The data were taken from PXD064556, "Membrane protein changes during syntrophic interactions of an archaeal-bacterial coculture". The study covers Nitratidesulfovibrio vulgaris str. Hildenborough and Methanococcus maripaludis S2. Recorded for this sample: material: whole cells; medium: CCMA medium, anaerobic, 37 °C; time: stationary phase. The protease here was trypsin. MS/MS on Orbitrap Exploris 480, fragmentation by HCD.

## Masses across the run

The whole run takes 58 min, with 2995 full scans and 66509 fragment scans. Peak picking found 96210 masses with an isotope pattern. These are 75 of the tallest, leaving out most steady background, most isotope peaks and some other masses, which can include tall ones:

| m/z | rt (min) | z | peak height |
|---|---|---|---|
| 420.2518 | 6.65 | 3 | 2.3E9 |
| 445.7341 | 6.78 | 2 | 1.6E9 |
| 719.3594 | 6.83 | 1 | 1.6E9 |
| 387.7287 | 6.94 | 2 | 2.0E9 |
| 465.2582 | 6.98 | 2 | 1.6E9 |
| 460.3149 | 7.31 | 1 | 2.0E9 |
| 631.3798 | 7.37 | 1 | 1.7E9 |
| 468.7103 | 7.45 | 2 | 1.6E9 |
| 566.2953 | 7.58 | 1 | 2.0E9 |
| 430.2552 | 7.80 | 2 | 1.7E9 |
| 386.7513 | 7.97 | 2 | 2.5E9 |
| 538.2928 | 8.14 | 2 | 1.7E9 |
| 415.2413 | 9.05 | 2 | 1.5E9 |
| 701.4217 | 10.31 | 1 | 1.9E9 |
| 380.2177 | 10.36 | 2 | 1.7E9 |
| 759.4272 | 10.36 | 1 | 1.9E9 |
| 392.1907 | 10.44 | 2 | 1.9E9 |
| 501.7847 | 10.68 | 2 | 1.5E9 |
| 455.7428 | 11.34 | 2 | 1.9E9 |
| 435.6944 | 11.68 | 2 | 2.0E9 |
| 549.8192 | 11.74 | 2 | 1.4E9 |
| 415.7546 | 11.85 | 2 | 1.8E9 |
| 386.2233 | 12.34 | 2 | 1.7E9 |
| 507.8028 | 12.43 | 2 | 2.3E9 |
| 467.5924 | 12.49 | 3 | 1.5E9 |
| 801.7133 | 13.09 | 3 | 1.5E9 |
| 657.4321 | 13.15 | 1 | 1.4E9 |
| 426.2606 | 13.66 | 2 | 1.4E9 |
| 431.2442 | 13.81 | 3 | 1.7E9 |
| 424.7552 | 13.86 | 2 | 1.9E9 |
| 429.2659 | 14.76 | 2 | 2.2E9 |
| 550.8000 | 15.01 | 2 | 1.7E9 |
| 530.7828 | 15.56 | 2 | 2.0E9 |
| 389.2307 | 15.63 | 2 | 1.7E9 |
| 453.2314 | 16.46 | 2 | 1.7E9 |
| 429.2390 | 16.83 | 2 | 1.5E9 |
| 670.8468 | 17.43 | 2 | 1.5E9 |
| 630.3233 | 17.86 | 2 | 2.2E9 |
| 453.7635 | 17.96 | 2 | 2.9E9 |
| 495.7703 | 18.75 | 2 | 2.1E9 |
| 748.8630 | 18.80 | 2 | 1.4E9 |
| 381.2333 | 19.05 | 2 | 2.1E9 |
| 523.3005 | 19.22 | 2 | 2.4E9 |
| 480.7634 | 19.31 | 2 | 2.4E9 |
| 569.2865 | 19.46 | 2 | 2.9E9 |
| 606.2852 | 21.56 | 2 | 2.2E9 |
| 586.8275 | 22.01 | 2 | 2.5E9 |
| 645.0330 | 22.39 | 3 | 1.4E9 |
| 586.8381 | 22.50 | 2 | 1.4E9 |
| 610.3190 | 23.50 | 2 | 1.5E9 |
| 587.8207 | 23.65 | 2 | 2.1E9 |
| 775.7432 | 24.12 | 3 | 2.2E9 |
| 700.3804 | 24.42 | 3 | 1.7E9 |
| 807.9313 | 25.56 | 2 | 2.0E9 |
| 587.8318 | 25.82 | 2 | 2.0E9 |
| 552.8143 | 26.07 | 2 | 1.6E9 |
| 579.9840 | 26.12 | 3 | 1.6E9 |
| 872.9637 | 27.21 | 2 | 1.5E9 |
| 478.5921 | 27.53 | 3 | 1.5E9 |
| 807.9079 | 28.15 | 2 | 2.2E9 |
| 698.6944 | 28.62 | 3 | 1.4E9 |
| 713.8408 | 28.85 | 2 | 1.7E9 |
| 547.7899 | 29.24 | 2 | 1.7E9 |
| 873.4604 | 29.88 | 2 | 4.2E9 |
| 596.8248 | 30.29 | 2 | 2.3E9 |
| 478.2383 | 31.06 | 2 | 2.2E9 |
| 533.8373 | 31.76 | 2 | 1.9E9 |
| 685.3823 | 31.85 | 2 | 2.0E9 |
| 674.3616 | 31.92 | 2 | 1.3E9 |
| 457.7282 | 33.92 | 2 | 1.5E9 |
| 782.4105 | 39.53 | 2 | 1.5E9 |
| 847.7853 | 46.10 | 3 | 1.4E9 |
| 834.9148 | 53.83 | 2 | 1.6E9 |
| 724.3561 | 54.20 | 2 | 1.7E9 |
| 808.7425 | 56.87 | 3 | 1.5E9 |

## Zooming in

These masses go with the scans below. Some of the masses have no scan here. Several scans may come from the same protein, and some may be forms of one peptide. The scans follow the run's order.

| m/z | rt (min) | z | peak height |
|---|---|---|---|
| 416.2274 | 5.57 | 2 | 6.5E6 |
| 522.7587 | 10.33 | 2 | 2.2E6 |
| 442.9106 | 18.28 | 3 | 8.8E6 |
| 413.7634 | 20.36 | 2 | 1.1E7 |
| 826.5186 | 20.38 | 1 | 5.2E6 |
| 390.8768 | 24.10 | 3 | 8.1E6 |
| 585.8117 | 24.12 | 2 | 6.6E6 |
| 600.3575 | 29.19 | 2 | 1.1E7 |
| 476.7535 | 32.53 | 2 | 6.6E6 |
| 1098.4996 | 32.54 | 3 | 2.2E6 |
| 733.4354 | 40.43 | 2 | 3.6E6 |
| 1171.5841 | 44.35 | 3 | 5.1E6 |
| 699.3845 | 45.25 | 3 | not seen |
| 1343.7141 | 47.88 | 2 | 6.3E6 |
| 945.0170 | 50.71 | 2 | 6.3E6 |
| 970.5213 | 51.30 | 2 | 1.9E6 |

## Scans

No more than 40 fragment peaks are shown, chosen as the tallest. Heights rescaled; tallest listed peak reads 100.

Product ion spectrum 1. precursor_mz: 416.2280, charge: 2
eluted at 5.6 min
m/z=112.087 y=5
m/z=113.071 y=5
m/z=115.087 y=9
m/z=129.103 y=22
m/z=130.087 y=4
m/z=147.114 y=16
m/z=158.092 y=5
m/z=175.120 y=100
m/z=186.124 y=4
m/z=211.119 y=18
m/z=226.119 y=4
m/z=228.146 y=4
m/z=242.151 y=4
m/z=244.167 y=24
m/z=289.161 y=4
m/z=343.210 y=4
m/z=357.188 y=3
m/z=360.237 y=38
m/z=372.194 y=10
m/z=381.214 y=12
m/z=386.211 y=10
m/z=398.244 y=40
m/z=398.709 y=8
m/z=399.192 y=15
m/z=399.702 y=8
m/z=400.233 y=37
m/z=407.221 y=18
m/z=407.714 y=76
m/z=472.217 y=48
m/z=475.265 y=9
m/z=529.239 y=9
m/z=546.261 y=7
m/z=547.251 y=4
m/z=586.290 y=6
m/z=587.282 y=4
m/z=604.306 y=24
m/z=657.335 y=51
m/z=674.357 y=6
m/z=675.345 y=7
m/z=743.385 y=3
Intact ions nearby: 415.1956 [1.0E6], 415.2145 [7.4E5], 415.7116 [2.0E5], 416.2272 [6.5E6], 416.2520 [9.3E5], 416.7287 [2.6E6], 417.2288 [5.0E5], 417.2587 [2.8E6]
Peak annotations:
ion	m/z
y1 +R	175.120
y3 +GK	360.237
y4 +D	475.265
y5 +E	604.306
b2 +AR	228.146
b3 +E	357.188
b4 +D	472.217
b5 +G	529.239
b6 +K	657.335
y1-NH3	158.092
y3-NH3	343.210
y5-NH3	587.282
y6-NH3	743.385
y6-NH3++	372.194
b2-NH3	211.119
prec-H2O++	407.221
prec-NH3++	407.714
internal-GK	186.124
immonium R-NH3	112.087
Peptide matches:
1) AREDGKR: almost certain
From: GTPase Der (der, Q725L9, Nitratidesulfovibrio vulgaris)

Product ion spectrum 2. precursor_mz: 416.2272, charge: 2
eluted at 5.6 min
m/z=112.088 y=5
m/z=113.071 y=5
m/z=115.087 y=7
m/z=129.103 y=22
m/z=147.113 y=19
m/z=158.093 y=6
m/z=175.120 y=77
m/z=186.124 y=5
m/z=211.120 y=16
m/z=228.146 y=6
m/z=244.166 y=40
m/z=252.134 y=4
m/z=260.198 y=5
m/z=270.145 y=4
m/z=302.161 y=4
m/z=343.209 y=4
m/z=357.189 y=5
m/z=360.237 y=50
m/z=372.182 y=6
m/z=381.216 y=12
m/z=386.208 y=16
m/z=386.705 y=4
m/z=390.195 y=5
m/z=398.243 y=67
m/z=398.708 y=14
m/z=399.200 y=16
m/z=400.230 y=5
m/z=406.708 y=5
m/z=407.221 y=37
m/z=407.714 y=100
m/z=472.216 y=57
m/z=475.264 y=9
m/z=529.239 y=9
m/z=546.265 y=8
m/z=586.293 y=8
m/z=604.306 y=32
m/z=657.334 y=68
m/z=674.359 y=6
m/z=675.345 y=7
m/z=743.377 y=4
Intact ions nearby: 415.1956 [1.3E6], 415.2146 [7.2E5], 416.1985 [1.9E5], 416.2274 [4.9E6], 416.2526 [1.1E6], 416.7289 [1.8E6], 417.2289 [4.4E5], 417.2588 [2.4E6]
The same precursor as scan 1 and at about the same time. The peaks in common include that scan's b3, b4, b5, b6, y1, y3, y4 and y5.
Peak annotations:
ion	m/z
y1 +R	175.120
y3 +GK	360.237
y4 +D	475.264
y5 +E	604.306
b2 +AR	228.146
b3 +E	357.189
b4 +D	472.216
b5 +G	529.239
b6 +K	657.334
y1-NH3	158.093
y3-NH3	343.209
y5-H2O	586.293
y6-NH3	743.377
b2-NH3	211.120
prec-H2O++	407.221
prec-NH3++	407.714
internal-GK	186.124
immonium R-NH3	112.088
Peptide matches:
1) AREDGKR: almost certain
From: GTPase Der (der, Q725L9, Nitratidesulfovibrio vulgaris)

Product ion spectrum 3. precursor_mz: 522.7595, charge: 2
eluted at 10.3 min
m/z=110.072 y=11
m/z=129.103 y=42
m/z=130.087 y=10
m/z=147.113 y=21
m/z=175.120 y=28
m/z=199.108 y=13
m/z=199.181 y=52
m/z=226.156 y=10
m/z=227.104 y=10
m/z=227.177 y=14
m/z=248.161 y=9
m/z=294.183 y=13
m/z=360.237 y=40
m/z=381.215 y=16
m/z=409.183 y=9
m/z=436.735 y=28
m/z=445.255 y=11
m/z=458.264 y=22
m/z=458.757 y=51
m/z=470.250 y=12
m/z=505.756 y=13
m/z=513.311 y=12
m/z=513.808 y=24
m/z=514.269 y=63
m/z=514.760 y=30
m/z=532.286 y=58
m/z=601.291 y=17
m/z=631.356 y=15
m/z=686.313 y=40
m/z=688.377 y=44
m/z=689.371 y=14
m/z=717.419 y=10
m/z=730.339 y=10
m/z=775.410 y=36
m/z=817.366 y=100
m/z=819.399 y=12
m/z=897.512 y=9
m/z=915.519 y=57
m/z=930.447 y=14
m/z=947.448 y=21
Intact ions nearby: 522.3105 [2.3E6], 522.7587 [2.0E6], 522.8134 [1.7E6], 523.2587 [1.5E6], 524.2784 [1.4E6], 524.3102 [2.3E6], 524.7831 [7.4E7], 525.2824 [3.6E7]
Peak annotations:
ion	m/z
y1 +R	175.120
y4 +GVN	445.255
y5 +S	532.286
y6 +V	631.356
y7 +G	688.377
y8 +S	775.410
y9++ +P	436.735
Peptide matches:
1) DGPSGVSGVNR: almost certain
From: ABC transporter, permease protein (DVU_2437, Q729B4, Nitratidesulfovibrio vulgaris)
Looks chimeric with: IISEMAHSR, 2+, precursor 522.27. Ions: b2 227.177, y4 470.250, y5 601.291, y6 730.339, y7 817.366, y8 930.447

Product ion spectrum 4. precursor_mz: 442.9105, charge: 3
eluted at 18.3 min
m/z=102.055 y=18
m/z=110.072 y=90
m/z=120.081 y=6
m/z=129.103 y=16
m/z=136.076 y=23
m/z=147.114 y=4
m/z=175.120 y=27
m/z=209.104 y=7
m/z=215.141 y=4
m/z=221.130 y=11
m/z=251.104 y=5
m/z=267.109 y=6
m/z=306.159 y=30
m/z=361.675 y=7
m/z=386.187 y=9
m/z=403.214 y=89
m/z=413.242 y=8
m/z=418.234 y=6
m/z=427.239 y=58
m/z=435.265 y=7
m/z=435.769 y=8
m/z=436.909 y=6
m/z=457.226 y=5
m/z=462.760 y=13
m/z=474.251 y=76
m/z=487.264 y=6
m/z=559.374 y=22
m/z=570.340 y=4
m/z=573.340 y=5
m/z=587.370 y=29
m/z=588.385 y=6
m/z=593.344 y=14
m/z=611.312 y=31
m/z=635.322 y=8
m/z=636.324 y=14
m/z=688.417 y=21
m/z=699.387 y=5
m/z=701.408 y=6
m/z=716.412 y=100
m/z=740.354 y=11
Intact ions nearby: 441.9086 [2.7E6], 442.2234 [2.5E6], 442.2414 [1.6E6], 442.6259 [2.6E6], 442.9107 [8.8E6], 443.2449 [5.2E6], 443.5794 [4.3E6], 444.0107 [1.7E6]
Peak annotations:
ion	m/z
y1 +R	175.120
y2 +M	306.159
y3 +P	403.214
y4 +A	474.251
y5 +H	611.312
y6 +E	740.354
b5	587.370
b6 +E	716.412
b7++ +H	427.239
b8++ +A	462.760
y3-NH3	386.187
y4-NH3	457.226
y6-H2O++	361.675
b5-NH3	570.340
b6-NH3	699.387
b7-H2O++	418.234
a5	559.374
a6	688.417
prec-H2O+++	436.909
internal-HA	209.104
internal-EH	267.109
immonium E	102.055
immonium H	110.072
immonium F	120.081
Peptide matches:
1) RLFGIEHAPMR: almost certain
From: GTPase Der (der, Q725L9, Nitratidesulfovibrio vulgaris)

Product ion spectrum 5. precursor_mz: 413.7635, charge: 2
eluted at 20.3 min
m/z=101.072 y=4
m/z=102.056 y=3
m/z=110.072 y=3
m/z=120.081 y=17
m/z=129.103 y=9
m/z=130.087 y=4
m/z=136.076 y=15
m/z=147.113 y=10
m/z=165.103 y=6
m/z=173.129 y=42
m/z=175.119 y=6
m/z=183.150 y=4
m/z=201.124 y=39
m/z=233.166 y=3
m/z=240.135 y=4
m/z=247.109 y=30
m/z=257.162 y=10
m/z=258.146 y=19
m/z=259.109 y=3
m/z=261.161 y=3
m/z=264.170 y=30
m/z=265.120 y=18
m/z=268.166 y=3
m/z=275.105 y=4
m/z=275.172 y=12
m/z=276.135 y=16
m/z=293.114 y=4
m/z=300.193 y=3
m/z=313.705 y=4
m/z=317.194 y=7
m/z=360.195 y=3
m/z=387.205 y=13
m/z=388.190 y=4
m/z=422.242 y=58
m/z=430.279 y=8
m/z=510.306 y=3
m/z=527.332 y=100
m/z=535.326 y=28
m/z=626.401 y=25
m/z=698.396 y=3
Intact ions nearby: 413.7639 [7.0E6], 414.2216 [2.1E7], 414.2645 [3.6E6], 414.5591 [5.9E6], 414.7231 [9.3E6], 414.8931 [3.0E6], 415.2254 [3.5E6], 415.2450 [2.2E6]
Peak annotations:
ion	m/z
y1 +R	175.119
y3 +AA	317.194
y4 +L	430.279
y5 +P	527.332
y5++	264.170
y6 +V	626.401
y6++	313.705
b2 +SI	201.124
b3 +V	300.193
y5-NH3	510.306
a2	173.129
Peptide matches:
1) SIVPLAAR: almost certain
From: GTPase Der (der, Q725L9, Nitratidesulfovibrio vulgaris)

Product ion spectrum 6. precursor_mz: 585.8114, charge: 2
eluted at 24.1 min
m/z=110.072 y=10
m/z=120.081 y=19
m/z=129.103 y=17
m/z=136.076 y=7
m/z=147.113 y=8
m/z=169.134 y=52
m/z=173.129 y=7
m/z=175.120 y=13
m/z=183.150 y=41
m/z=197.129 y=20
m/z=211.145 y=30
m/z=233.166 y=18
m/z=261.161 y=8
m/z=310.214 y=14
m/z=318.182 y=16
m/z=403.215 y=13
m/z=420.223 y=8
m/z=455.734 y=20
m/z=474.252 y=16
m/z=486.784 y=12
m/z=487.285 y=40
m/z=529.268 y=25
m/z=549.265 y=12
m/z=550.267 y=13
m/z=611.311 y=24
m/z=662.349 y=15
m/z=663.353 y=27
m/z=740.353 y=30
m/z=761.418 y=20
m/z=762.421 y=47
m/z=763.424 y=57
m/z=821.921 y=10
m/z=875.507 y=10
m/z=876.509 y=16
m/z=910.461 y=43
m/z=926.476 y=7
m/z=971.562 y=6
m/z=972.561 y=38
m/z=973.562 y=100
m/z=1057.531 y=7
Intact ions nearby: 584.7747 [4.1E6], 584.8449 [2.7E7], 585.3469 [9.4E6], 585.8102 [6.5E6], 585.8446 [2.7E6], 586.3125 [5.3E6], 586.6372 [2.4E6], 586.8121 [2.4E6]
Compared with scan 4, this peptide measures about 156.10 Da lighter. Shared peaks include scan 4's y1, y3, y4, y5 and y6.
Peak annotations:
ion	m/z
y1 +R	175.120
y3 +PM	403.215
y4 +A	474.252
y5 +H	611.311
y6 +E	740.353
y8 +GI	910.461
y8++	455.734
y9 +F	1057.531
y9++	529.268
b2 +LF	261.161
b3 +G	318.182
a2	233.166
immonium H	110.072
immonium F	120.081
Peptide matches:
1) LFGIEHAPMR: almost certain
From: GTPase Der (der, Q725L9, Nitratidesulfovibrio vulgaris)
Looks chimeric with: PVPIVIESTGR, 2+, precursor 584.34. Ions: b2 197.129, y4 420.223, y5 549.265, y6 662.349, y7 761.418, y9 971.562

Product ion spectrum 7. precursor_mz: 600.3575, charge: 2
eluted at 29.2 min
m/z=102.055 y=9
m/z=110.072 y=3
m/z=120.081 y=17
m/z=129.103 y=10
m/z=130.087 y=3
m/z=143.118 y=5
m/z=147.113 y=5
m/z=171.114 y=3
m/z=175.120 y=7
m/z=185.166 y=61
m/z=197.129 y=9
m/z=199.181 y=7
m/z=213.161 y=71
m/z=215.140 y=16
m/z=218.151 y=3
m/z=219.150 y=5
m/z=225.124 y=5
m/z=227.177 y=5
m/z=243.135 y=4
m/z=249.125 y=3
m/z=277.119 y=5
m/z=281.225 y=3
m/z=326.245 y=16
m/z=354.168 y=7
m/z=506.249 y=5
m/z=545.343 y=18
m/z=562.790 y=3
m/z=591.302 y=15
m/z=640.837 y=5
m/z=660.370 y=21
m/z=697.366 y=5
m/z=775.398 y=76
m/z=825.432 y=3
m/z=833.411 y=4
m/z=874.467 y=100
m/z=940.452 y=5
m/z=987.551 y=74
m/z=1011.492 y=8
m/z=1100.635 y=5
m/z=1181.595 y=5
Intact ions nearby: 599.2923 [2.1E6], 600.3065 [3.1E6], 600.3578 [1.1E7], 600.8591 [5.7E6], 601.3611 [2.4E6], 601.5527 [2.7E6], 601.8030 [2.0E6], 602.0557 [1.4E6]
Peak annotations:
ion	m/z
y1 +R	175.120
y5	545.343
y6 +D	660.370
y7 +D	775.398
y8 +V	874.467
y9 +I	987.551
y10 +L	1100.635
b2 +VL	213.161
b3 +I	326.245
a2	185.166
internal-LI-CO	199.181
internal-LI	227.177
Peptide matches:
1) VLIVDDSALVR: almost certain
From: Protein-glutamate methylesterase/protein-glutamine glutaminase 1 (cheB1, P62636, Nitratidesulfovibrio vulgaris)
Looks chimeric with: ELEFVGLADQHDNLAK, 3+, precursor 600.31. Ions: y1 147.113, y2 218.151, b2 243.135, y6 697.366, y8 940.452, y9 1011.492, y11 1181.595

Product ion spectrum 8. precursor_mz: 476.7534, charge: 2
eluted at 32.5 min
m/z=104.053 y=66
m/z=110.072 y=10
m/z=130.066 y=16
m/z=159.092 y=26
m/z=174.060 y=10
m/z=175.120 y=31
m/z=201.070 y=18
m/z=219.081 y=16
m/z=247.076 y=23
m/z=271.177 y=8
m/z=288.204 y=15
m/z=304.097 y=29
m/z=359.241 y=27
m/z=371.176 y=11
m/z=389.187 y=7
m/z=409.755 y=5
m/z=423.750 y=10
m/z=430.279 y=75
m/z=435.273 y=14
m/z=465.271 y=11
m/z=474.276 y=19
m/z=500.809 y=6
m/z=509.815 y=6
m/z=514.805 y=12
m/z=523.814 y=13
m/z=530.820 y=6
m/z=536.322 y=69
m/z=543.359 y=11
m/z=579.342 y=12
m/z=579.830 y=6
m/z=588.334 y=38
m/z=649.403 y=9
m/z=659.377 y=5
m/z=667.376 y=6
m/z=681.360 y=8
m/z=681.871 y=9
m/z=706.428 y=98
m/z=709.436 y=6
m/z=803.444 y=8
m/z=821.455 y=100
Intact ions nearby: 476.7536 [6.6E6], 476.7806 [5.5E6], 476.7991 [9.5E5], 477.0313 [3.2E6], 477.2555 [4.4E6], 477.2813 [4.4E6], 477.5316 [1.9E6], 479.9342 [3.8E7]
Peak annotations:
ion	m/z
y1 +R	175.120
y2 +L	288.204
y3 +F	435.273
y4 +T	536.322
y5 +L	649.403
y6 +G	706.428
y7 +D	821.455
b2 +MD	247.076
b3 +G	304.097
y2-NH3	271.177
y7-H2O	803.444
a2	219.081
immonium M	104.053
Peptide matches:
1) MDGLTFLR: almost certain
From: Protein-glutamate methylesterase/protein-glutamine glutaminase 1 (cheB1, P62636, Nitratidesulfovibrio vulgaris)

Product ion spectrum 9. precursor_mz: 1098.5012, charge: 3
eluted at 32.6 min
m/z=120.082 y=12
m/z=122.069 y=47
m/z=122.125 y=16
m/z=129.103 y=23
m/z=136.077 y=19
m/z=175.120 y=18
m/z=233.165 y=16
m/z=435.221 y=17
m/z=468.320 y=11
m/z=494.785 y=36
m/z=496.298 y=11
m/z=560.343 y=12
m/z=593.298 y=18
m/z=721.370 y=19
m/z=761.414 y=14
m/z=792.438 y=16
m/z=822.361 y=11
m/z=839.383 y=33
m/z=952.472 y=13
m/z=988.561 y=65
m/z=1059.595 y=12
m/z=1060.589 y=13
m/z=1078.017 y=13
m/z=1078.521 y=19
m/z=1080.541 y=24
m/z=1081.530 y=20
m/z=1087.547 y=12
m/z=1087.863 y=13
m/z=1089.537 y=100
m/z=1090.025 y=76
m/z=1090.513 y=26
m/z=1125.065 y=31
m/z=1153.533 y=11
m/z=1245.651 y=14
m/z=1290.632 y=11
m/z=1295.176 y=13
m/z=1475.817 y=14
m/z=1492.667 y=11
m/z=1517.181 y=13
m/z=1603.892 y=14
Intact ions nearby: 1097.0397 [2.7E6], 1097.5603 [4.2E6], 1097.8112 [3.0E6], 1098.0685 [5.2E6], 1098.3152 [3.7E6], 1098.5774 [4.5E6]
Peak annotations: -
Peptide matches: unknown

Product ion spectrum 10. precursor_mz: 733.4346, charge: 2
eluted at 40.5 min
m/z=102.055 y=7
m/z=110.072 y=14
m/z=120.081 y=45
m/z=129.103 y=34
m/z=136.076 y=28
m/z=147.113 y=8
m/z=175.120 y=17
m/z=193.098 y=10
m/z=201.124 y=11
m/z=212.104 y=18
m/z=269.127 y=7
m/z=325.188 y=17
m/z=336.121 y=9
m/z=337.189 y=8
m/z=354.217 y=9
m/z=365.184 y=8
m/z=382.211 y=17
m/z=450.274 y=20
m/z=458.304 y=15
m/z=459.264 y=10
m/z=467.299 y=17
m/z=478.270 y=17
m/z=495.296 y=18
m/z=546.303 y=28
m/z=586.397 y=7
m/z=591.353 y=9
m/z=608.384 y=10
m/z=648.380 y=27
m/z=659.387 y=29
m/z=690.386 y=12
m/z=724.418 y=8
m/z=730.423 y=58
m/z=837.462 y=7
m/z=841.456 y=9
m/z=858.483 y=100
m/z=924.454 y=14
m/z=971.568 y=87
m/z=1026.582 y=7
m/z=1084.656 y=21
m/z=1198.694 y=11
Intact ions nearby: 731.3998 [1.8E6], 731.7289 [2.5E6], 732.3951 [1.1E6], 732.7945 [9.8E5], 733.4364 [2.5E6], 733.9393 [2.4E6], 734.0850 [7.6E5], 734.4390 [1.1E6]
Peak annotations:
ion	m/z
y1 +R	175.120
y5	546.303
y6 +L	659.387
y7 +A	730.423
y8 +Q	858.483
y9 +L	971.568
y10 +L	1084.656
y11 +N	1198.694
y12++ +P	648.380
b4	382.211
b5 +L	495.296
b6 +L	608.384
y8-NH3	841.456
b4-NH3	365.184
b5-NH3	478.270
b6-NH3	591.353
a4	354.217
a5	467.299
prec-H2O++	724.418
internal-LS	201.124
internal-PN	212.104
internal-GPN	269.127
internal-PNL	325.188
Peptide matches:
1) LGPNLLQALSGQVR: almost certain
From: ABC transporter, permease protein (DVU_2437, Q729B4, Nitratidesulfovibrio vulgaris)

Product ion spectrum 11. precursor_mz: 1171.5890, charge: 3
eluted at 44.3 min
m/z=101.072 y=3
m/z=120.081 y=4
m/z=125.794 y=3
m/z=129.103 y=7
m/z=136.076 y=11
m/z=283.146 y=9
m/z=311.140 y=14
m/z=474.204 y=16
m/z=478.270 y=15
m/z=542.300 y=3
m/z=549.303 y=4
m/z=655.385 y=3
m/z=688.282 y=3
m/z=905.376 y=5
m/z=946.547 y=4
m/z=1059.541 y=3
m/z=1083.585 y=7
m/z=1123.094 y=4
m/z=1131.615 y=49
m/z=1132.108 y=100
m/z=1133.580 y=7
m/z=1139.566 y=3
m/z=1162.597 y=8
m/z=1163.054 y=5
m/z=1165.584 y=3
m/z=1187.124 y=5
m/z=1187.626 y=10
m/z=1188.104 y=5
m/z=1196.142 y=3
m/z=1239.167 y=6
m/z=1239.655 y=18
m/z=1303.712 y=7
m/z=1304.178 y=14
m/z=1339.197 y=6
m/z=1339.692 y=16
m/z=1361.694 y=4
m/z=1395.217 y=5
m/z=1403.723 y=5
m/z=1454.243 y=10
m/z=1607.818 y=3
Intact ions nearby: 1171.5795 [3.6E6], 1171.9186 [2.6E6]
Peak annotations:
ion	m/z
y4	478.270
y5 +A	549.303
y8 +RIQ	946.547
y12	1361.694
y14 +FV	1607.818
y20++	1131.615
y21++ +Q[Deamidated]	1196.142
y22++ +S	1239.655
y23++ +E	1304.178
y24++ +A	1339.692
y25++ +Q	1403.723
y26++ +T	1454.243
b2 +FY	311.140
b3 +Y	474.204
b7	905.376
y1-H2O	129.103
y20-NH3++	1123.094
y21-H2O++	1187.124
y21-NH3++	1187.626
y25-NH3++	1395.217
b5-H2O	688.282
a2	283.146
prec-NH3+++	1165.584
internal-PPTFV	542.300
internal-PPTFVL	655.385
immonium Q	101.072
immonium F	120.081
immonium Y	136.076
y20++ iso1	1132.108
Peptide matches:
1) FYYMTQAESQ[Deamidated]PPTFVLFVNDADRIQAPYAK with an M+1 precursor: more likely than not
2) FYYMTQAESQPPTFVLFVNDADRIQAPYAK with an M+2 precursor: less likely
3) FYYMTQAESQPPTFVLFVN[Deamidated]DADRIQAPYAK with an M+1 precursor: less likely
The extra dalton could be deamidation or an isotope peak.
From: GTPase Der (der, Q725L9, Nitratidesulfovibrio vulgaris)

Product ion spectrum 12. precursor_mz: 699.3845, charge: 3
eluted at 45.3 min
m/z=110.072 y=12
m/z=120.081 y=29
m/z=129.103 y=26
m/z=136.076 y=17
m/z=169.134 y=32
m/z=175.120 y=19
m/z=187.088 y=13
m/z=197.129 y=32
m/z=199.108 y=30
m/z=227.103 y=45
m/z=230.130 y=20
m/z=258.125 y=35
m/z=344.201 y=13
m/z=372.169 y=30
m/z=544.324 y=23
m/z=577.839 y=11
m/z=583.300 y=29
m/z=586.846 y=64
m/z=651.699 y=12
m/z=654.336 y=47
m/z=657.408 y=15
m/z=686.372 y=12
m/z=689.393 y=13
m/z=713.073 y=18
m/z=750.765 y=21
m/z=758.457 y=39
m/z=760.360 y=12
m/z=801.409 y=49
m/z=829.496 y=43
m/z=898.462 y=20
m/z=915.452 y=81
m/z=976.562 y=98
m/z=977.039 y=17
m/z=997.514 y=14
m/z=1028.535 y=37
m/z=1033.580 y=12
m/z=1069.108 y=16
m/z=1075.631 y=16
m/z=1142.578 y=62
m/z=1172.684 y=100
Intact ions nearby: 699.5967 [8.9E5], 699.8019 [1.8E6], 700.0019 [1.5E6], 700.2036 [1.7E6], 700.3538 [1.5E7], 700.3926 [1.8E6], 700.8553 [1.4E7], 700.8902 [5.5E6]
Peak annotations:
ion	m/z
y1 +R	175.120
y6	760.360
b6	686.372
b8 +PD	898.462
b9 +V	997.514
y6-NH3++	372.169
Peptide matches:
1) RMEAVVPDVILLDIEMPR: about even
From: Protein-glutamate methylesterase/protein-glutamine glutaminase 1 (cheB1, P62636, Nitratidesulfovibrio vulgaris), if the peptide is right
Looks chimeric with: AWNLNFAGGFFR, 2+, precursor 700.35. Ions: b2 258.125, y5 583.300, y6 654.336, y7 801.409, y8 915.452, y9 1028.535, y10 1142.578

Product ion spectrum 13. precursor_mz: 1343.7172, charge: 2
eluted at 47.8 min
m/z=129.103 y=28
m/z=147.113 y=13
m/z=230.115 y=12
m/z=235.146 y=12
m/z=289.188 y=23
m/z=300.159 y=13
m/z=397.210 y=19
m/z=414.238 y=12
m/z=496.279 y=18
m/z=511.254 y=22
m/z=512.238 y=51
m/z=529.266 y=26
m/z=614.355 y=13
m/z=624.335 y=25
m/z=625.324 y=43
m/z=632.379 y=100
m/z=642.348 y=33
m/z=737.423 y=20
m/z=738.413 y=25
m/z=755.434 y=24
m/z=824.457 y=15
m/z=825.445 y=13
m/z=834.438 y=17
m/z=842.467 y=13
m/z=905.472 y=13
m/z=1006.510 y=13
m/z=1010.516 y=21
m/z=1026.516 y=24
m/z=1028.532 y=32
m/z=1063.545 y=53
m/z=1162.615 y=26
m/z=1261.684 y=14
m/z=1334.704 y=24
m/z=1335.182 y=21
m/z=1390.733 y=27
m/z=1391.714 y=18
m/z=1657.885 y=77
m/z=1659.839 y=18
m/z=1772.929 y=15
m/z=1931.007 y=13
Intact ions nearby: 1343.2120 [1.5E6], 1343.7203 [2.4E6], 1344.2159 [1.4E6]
Peak annotations:
ion	m/z
y1 +K	147.113
y3 +AA	289.188
y6 +PFV	632.379
y8 +SD	834.438
y9 +A	905.472
y11 +GT	1063.545
y12 +V	1162.615
y13 +V	1261.684
y14 +E	1390.733
y17 +PGI	1657.885
y18 +D	1772.929
b2 +QT	230.115
b4 +LA	414.238
b5 +D	529.266
b6 +L	642.348
b7 +L	755.434
b8 +S	842.467
b10 +AD	1028.532
y1-H2O	129.103
b4-NH3	397.210
b5-H2O	511.254
b5-NH3	512.238
b6-H2O	624.335
b6-NH3	625.324
b7-H2O	737.423
b7-NH3	738.413
b8-H2O	824.457
b8-NH3	825.445
b10-H2O	1010.516
a6	614.355
prec-NH3++	1334.704
internal-LAD	300.159
internal-PGIEV	496.279
Peptide matches:
1) QTLADLLSADPGIEVVGTASDPFVAAK with an M+1 precursor: almost certain
From: Protein-glutamate methylesterase/protein-glutamine glutaminase 1 (cheB1, P62636, Nitratidesulfovibrio vulgaris)

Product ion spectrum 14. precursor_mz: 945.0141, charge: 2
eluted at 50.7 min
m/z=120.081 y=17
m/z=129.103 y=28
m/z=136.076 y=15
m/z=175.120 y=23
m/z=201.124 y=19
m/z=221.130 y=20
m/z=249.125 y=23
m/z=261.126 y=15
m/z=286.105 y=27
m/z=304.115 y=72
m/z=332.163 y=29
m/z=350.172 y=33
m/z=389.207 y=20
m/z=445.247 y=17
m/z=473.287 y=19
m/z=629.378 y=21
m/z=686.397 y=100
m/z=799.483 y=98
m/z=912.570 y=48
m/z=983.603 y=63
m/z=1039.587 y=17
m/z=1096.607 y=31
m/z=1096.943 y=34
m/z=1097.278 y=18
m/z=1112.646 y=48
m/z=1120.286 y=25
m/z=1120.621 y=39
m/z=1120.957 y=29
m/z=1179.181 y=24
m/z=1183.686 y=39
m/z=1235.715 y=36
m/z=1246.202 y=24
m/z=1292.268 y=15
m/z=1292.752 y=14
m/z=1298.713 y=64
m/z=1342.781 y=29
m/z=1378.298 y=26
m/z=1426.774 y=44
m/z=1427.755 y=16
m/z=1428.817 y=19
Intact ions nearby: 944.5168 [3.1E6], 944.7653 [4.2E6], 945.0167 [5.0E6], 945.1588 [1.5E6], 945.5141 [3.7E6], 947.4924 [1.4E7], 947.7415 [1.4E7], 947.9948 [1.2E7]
Peak annotations:
ion	m/z
y1 +R	175.120
y4 +AQV	473.287
y6 +GV	629.378
y7 +G	686.397
y8 +L	799.483
y9 +I	912.570
y10 +A	983.603
y11 +E	1112.646
y12 +A	1183.686
y13 +D	1298.713
y14 +Q	1426.774
b2 +TF	249.125
b3 +T	350.172
b3-H2O	332.163
b4-H2O	445.247
a2	221.130
immonium F	120.081
Peptide matches:
1) TFTLQDAEAILGGVAQVR: almost certain
From: ABC transporter, permease protein (DVU_2437, Q729B4, Nitratidesulfovibrio vulgaris)

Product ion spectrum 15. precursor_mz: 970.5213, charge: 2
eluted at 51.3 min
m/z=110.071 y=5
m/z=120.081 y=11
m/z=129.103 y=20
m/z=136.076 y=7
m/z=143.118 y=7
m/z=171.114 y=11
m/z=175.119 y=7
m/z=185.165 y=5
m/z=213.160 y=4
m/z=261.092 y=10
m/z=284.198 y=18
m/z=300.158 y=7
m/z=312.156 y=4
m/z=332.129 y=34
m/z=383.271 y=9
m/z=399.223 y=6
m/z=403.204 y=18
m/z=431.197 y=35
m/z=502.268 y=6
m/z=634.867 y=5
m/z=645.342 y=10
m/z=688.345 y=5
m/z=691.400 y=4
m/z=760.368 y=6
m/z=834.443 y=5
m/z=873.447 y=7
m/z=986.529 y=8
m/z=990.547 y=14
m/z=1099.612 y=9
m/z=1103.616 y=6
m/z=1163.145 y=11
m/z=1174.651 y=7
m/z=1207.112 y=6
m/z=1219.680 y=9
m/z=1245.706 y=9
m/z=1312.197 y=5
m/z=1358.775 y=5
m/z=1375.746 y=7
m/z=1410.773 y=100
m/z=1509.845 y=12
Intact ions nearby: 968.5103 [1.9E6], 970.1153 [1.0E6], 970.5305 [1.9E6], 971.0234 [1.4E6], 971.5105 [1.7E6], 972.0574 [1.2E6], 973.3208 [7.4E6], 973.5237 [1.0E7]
Peak annotations:
ion	m/z
y1 +R	175.119
y5	645.342
y6 +D	760.368
y7 +L	873.447
y8 +L	986.529
y9 +I	1099.612
y12 +PDV	1410.773
y13 +V	1509.845
b2 +ME	261.092
b3 +A	332.129
b4 +V	431.197
a4	403.204
internal-AV-CO	143.118
internal-AV	171.114
internal-VI-CO	185.165
internal-VI	213.160
internal-EAV	300.158
internal-VPD	312.156
internal-EAVV	399.223
Peptide matches:
1) MEAVVPDVILLDIEMPR: almost certain
From: Protein-glutamate methylesterase/protein-glutamine glutaminase 1 (cheB1, P62636, Nitratidesulfovibrio vulgaris)

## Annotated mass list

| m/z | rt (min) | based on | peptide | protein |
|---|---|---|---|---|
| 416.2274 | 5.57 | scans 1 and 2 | AREDGKR | der |
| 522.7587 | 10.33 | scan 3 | DGPSGVSGVNR | ABC transporter, permease protein (Q729B4) |
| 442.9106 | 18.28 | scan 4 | RLFGIEHAPMR | der |
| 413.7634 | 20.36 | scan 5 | SIVPLAAR | der |
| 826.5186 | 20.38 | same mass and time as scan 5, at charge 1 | SIVPLAAR | der |
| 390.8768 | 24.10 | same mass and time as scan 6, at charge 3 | LFGIEHAPMR | der |
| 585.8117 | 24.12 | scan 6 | LFGIEHAPMR | der |
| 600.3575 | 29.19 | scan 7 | VLIVDDSALVR | cheB1 |
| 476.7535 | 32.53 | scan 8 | MDGLTFLR | cheB1 |
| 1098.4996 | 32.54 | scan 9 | unassigned | - |
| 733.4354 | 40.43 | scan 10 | LGPNLLQALSGQVR | ABC transporter, permease protein (Q729B4) |
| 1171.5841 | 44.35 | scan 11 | FYYMTQAESQ[Deamidated]PPTFVLFVNDADRIQAPYAK with an M+1 precursor (uncertain) | der |
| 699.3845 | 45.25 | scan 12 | RMEAVVPDVILLDIEMPR (only a guess) | cheB1, if the peptide is right |
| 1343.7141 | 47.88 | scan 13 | QTLADLLSADPGIEVVGTASDPFVAAK with an M+1 precursor | cheB1 |
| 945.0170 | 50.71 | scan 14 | TFTLQDAEAILGGVAQVR | ABC transporter, permease protein (Q729B4) |
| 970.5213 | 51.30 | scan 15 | MEAVVPDVILLDIEMPR | cheB1 |

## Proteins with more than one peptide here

- Scans 1, 2, 4, 5, 6 and 11: 5 peptides of GTPase Der (der, Q725L9, Nitratidesulfovibrio vulgaris). These scans cover residues 354-360, 387-394, 431-460 and 468-478 of its 491 residues.
- Scans 3, 10 and 14: 3 peptides of ABC transporter, permease protein (DVU_2437, Q729B4, Nitratidesulfovibrio vulgaris). These scans cover residues 53-66 and 70-98 of its 406 residues.
- Scans 7, 8, 13 and 15: 4 peptides of Protein-glutamate methylesterase/protein-glutamine glutaminase 1 (cheB1, P62636, Nitratidesulfovibrio vulgaris). These scans cover residues 7-44 and 46-70 of its 357 residues. Scan 12 may belong here too.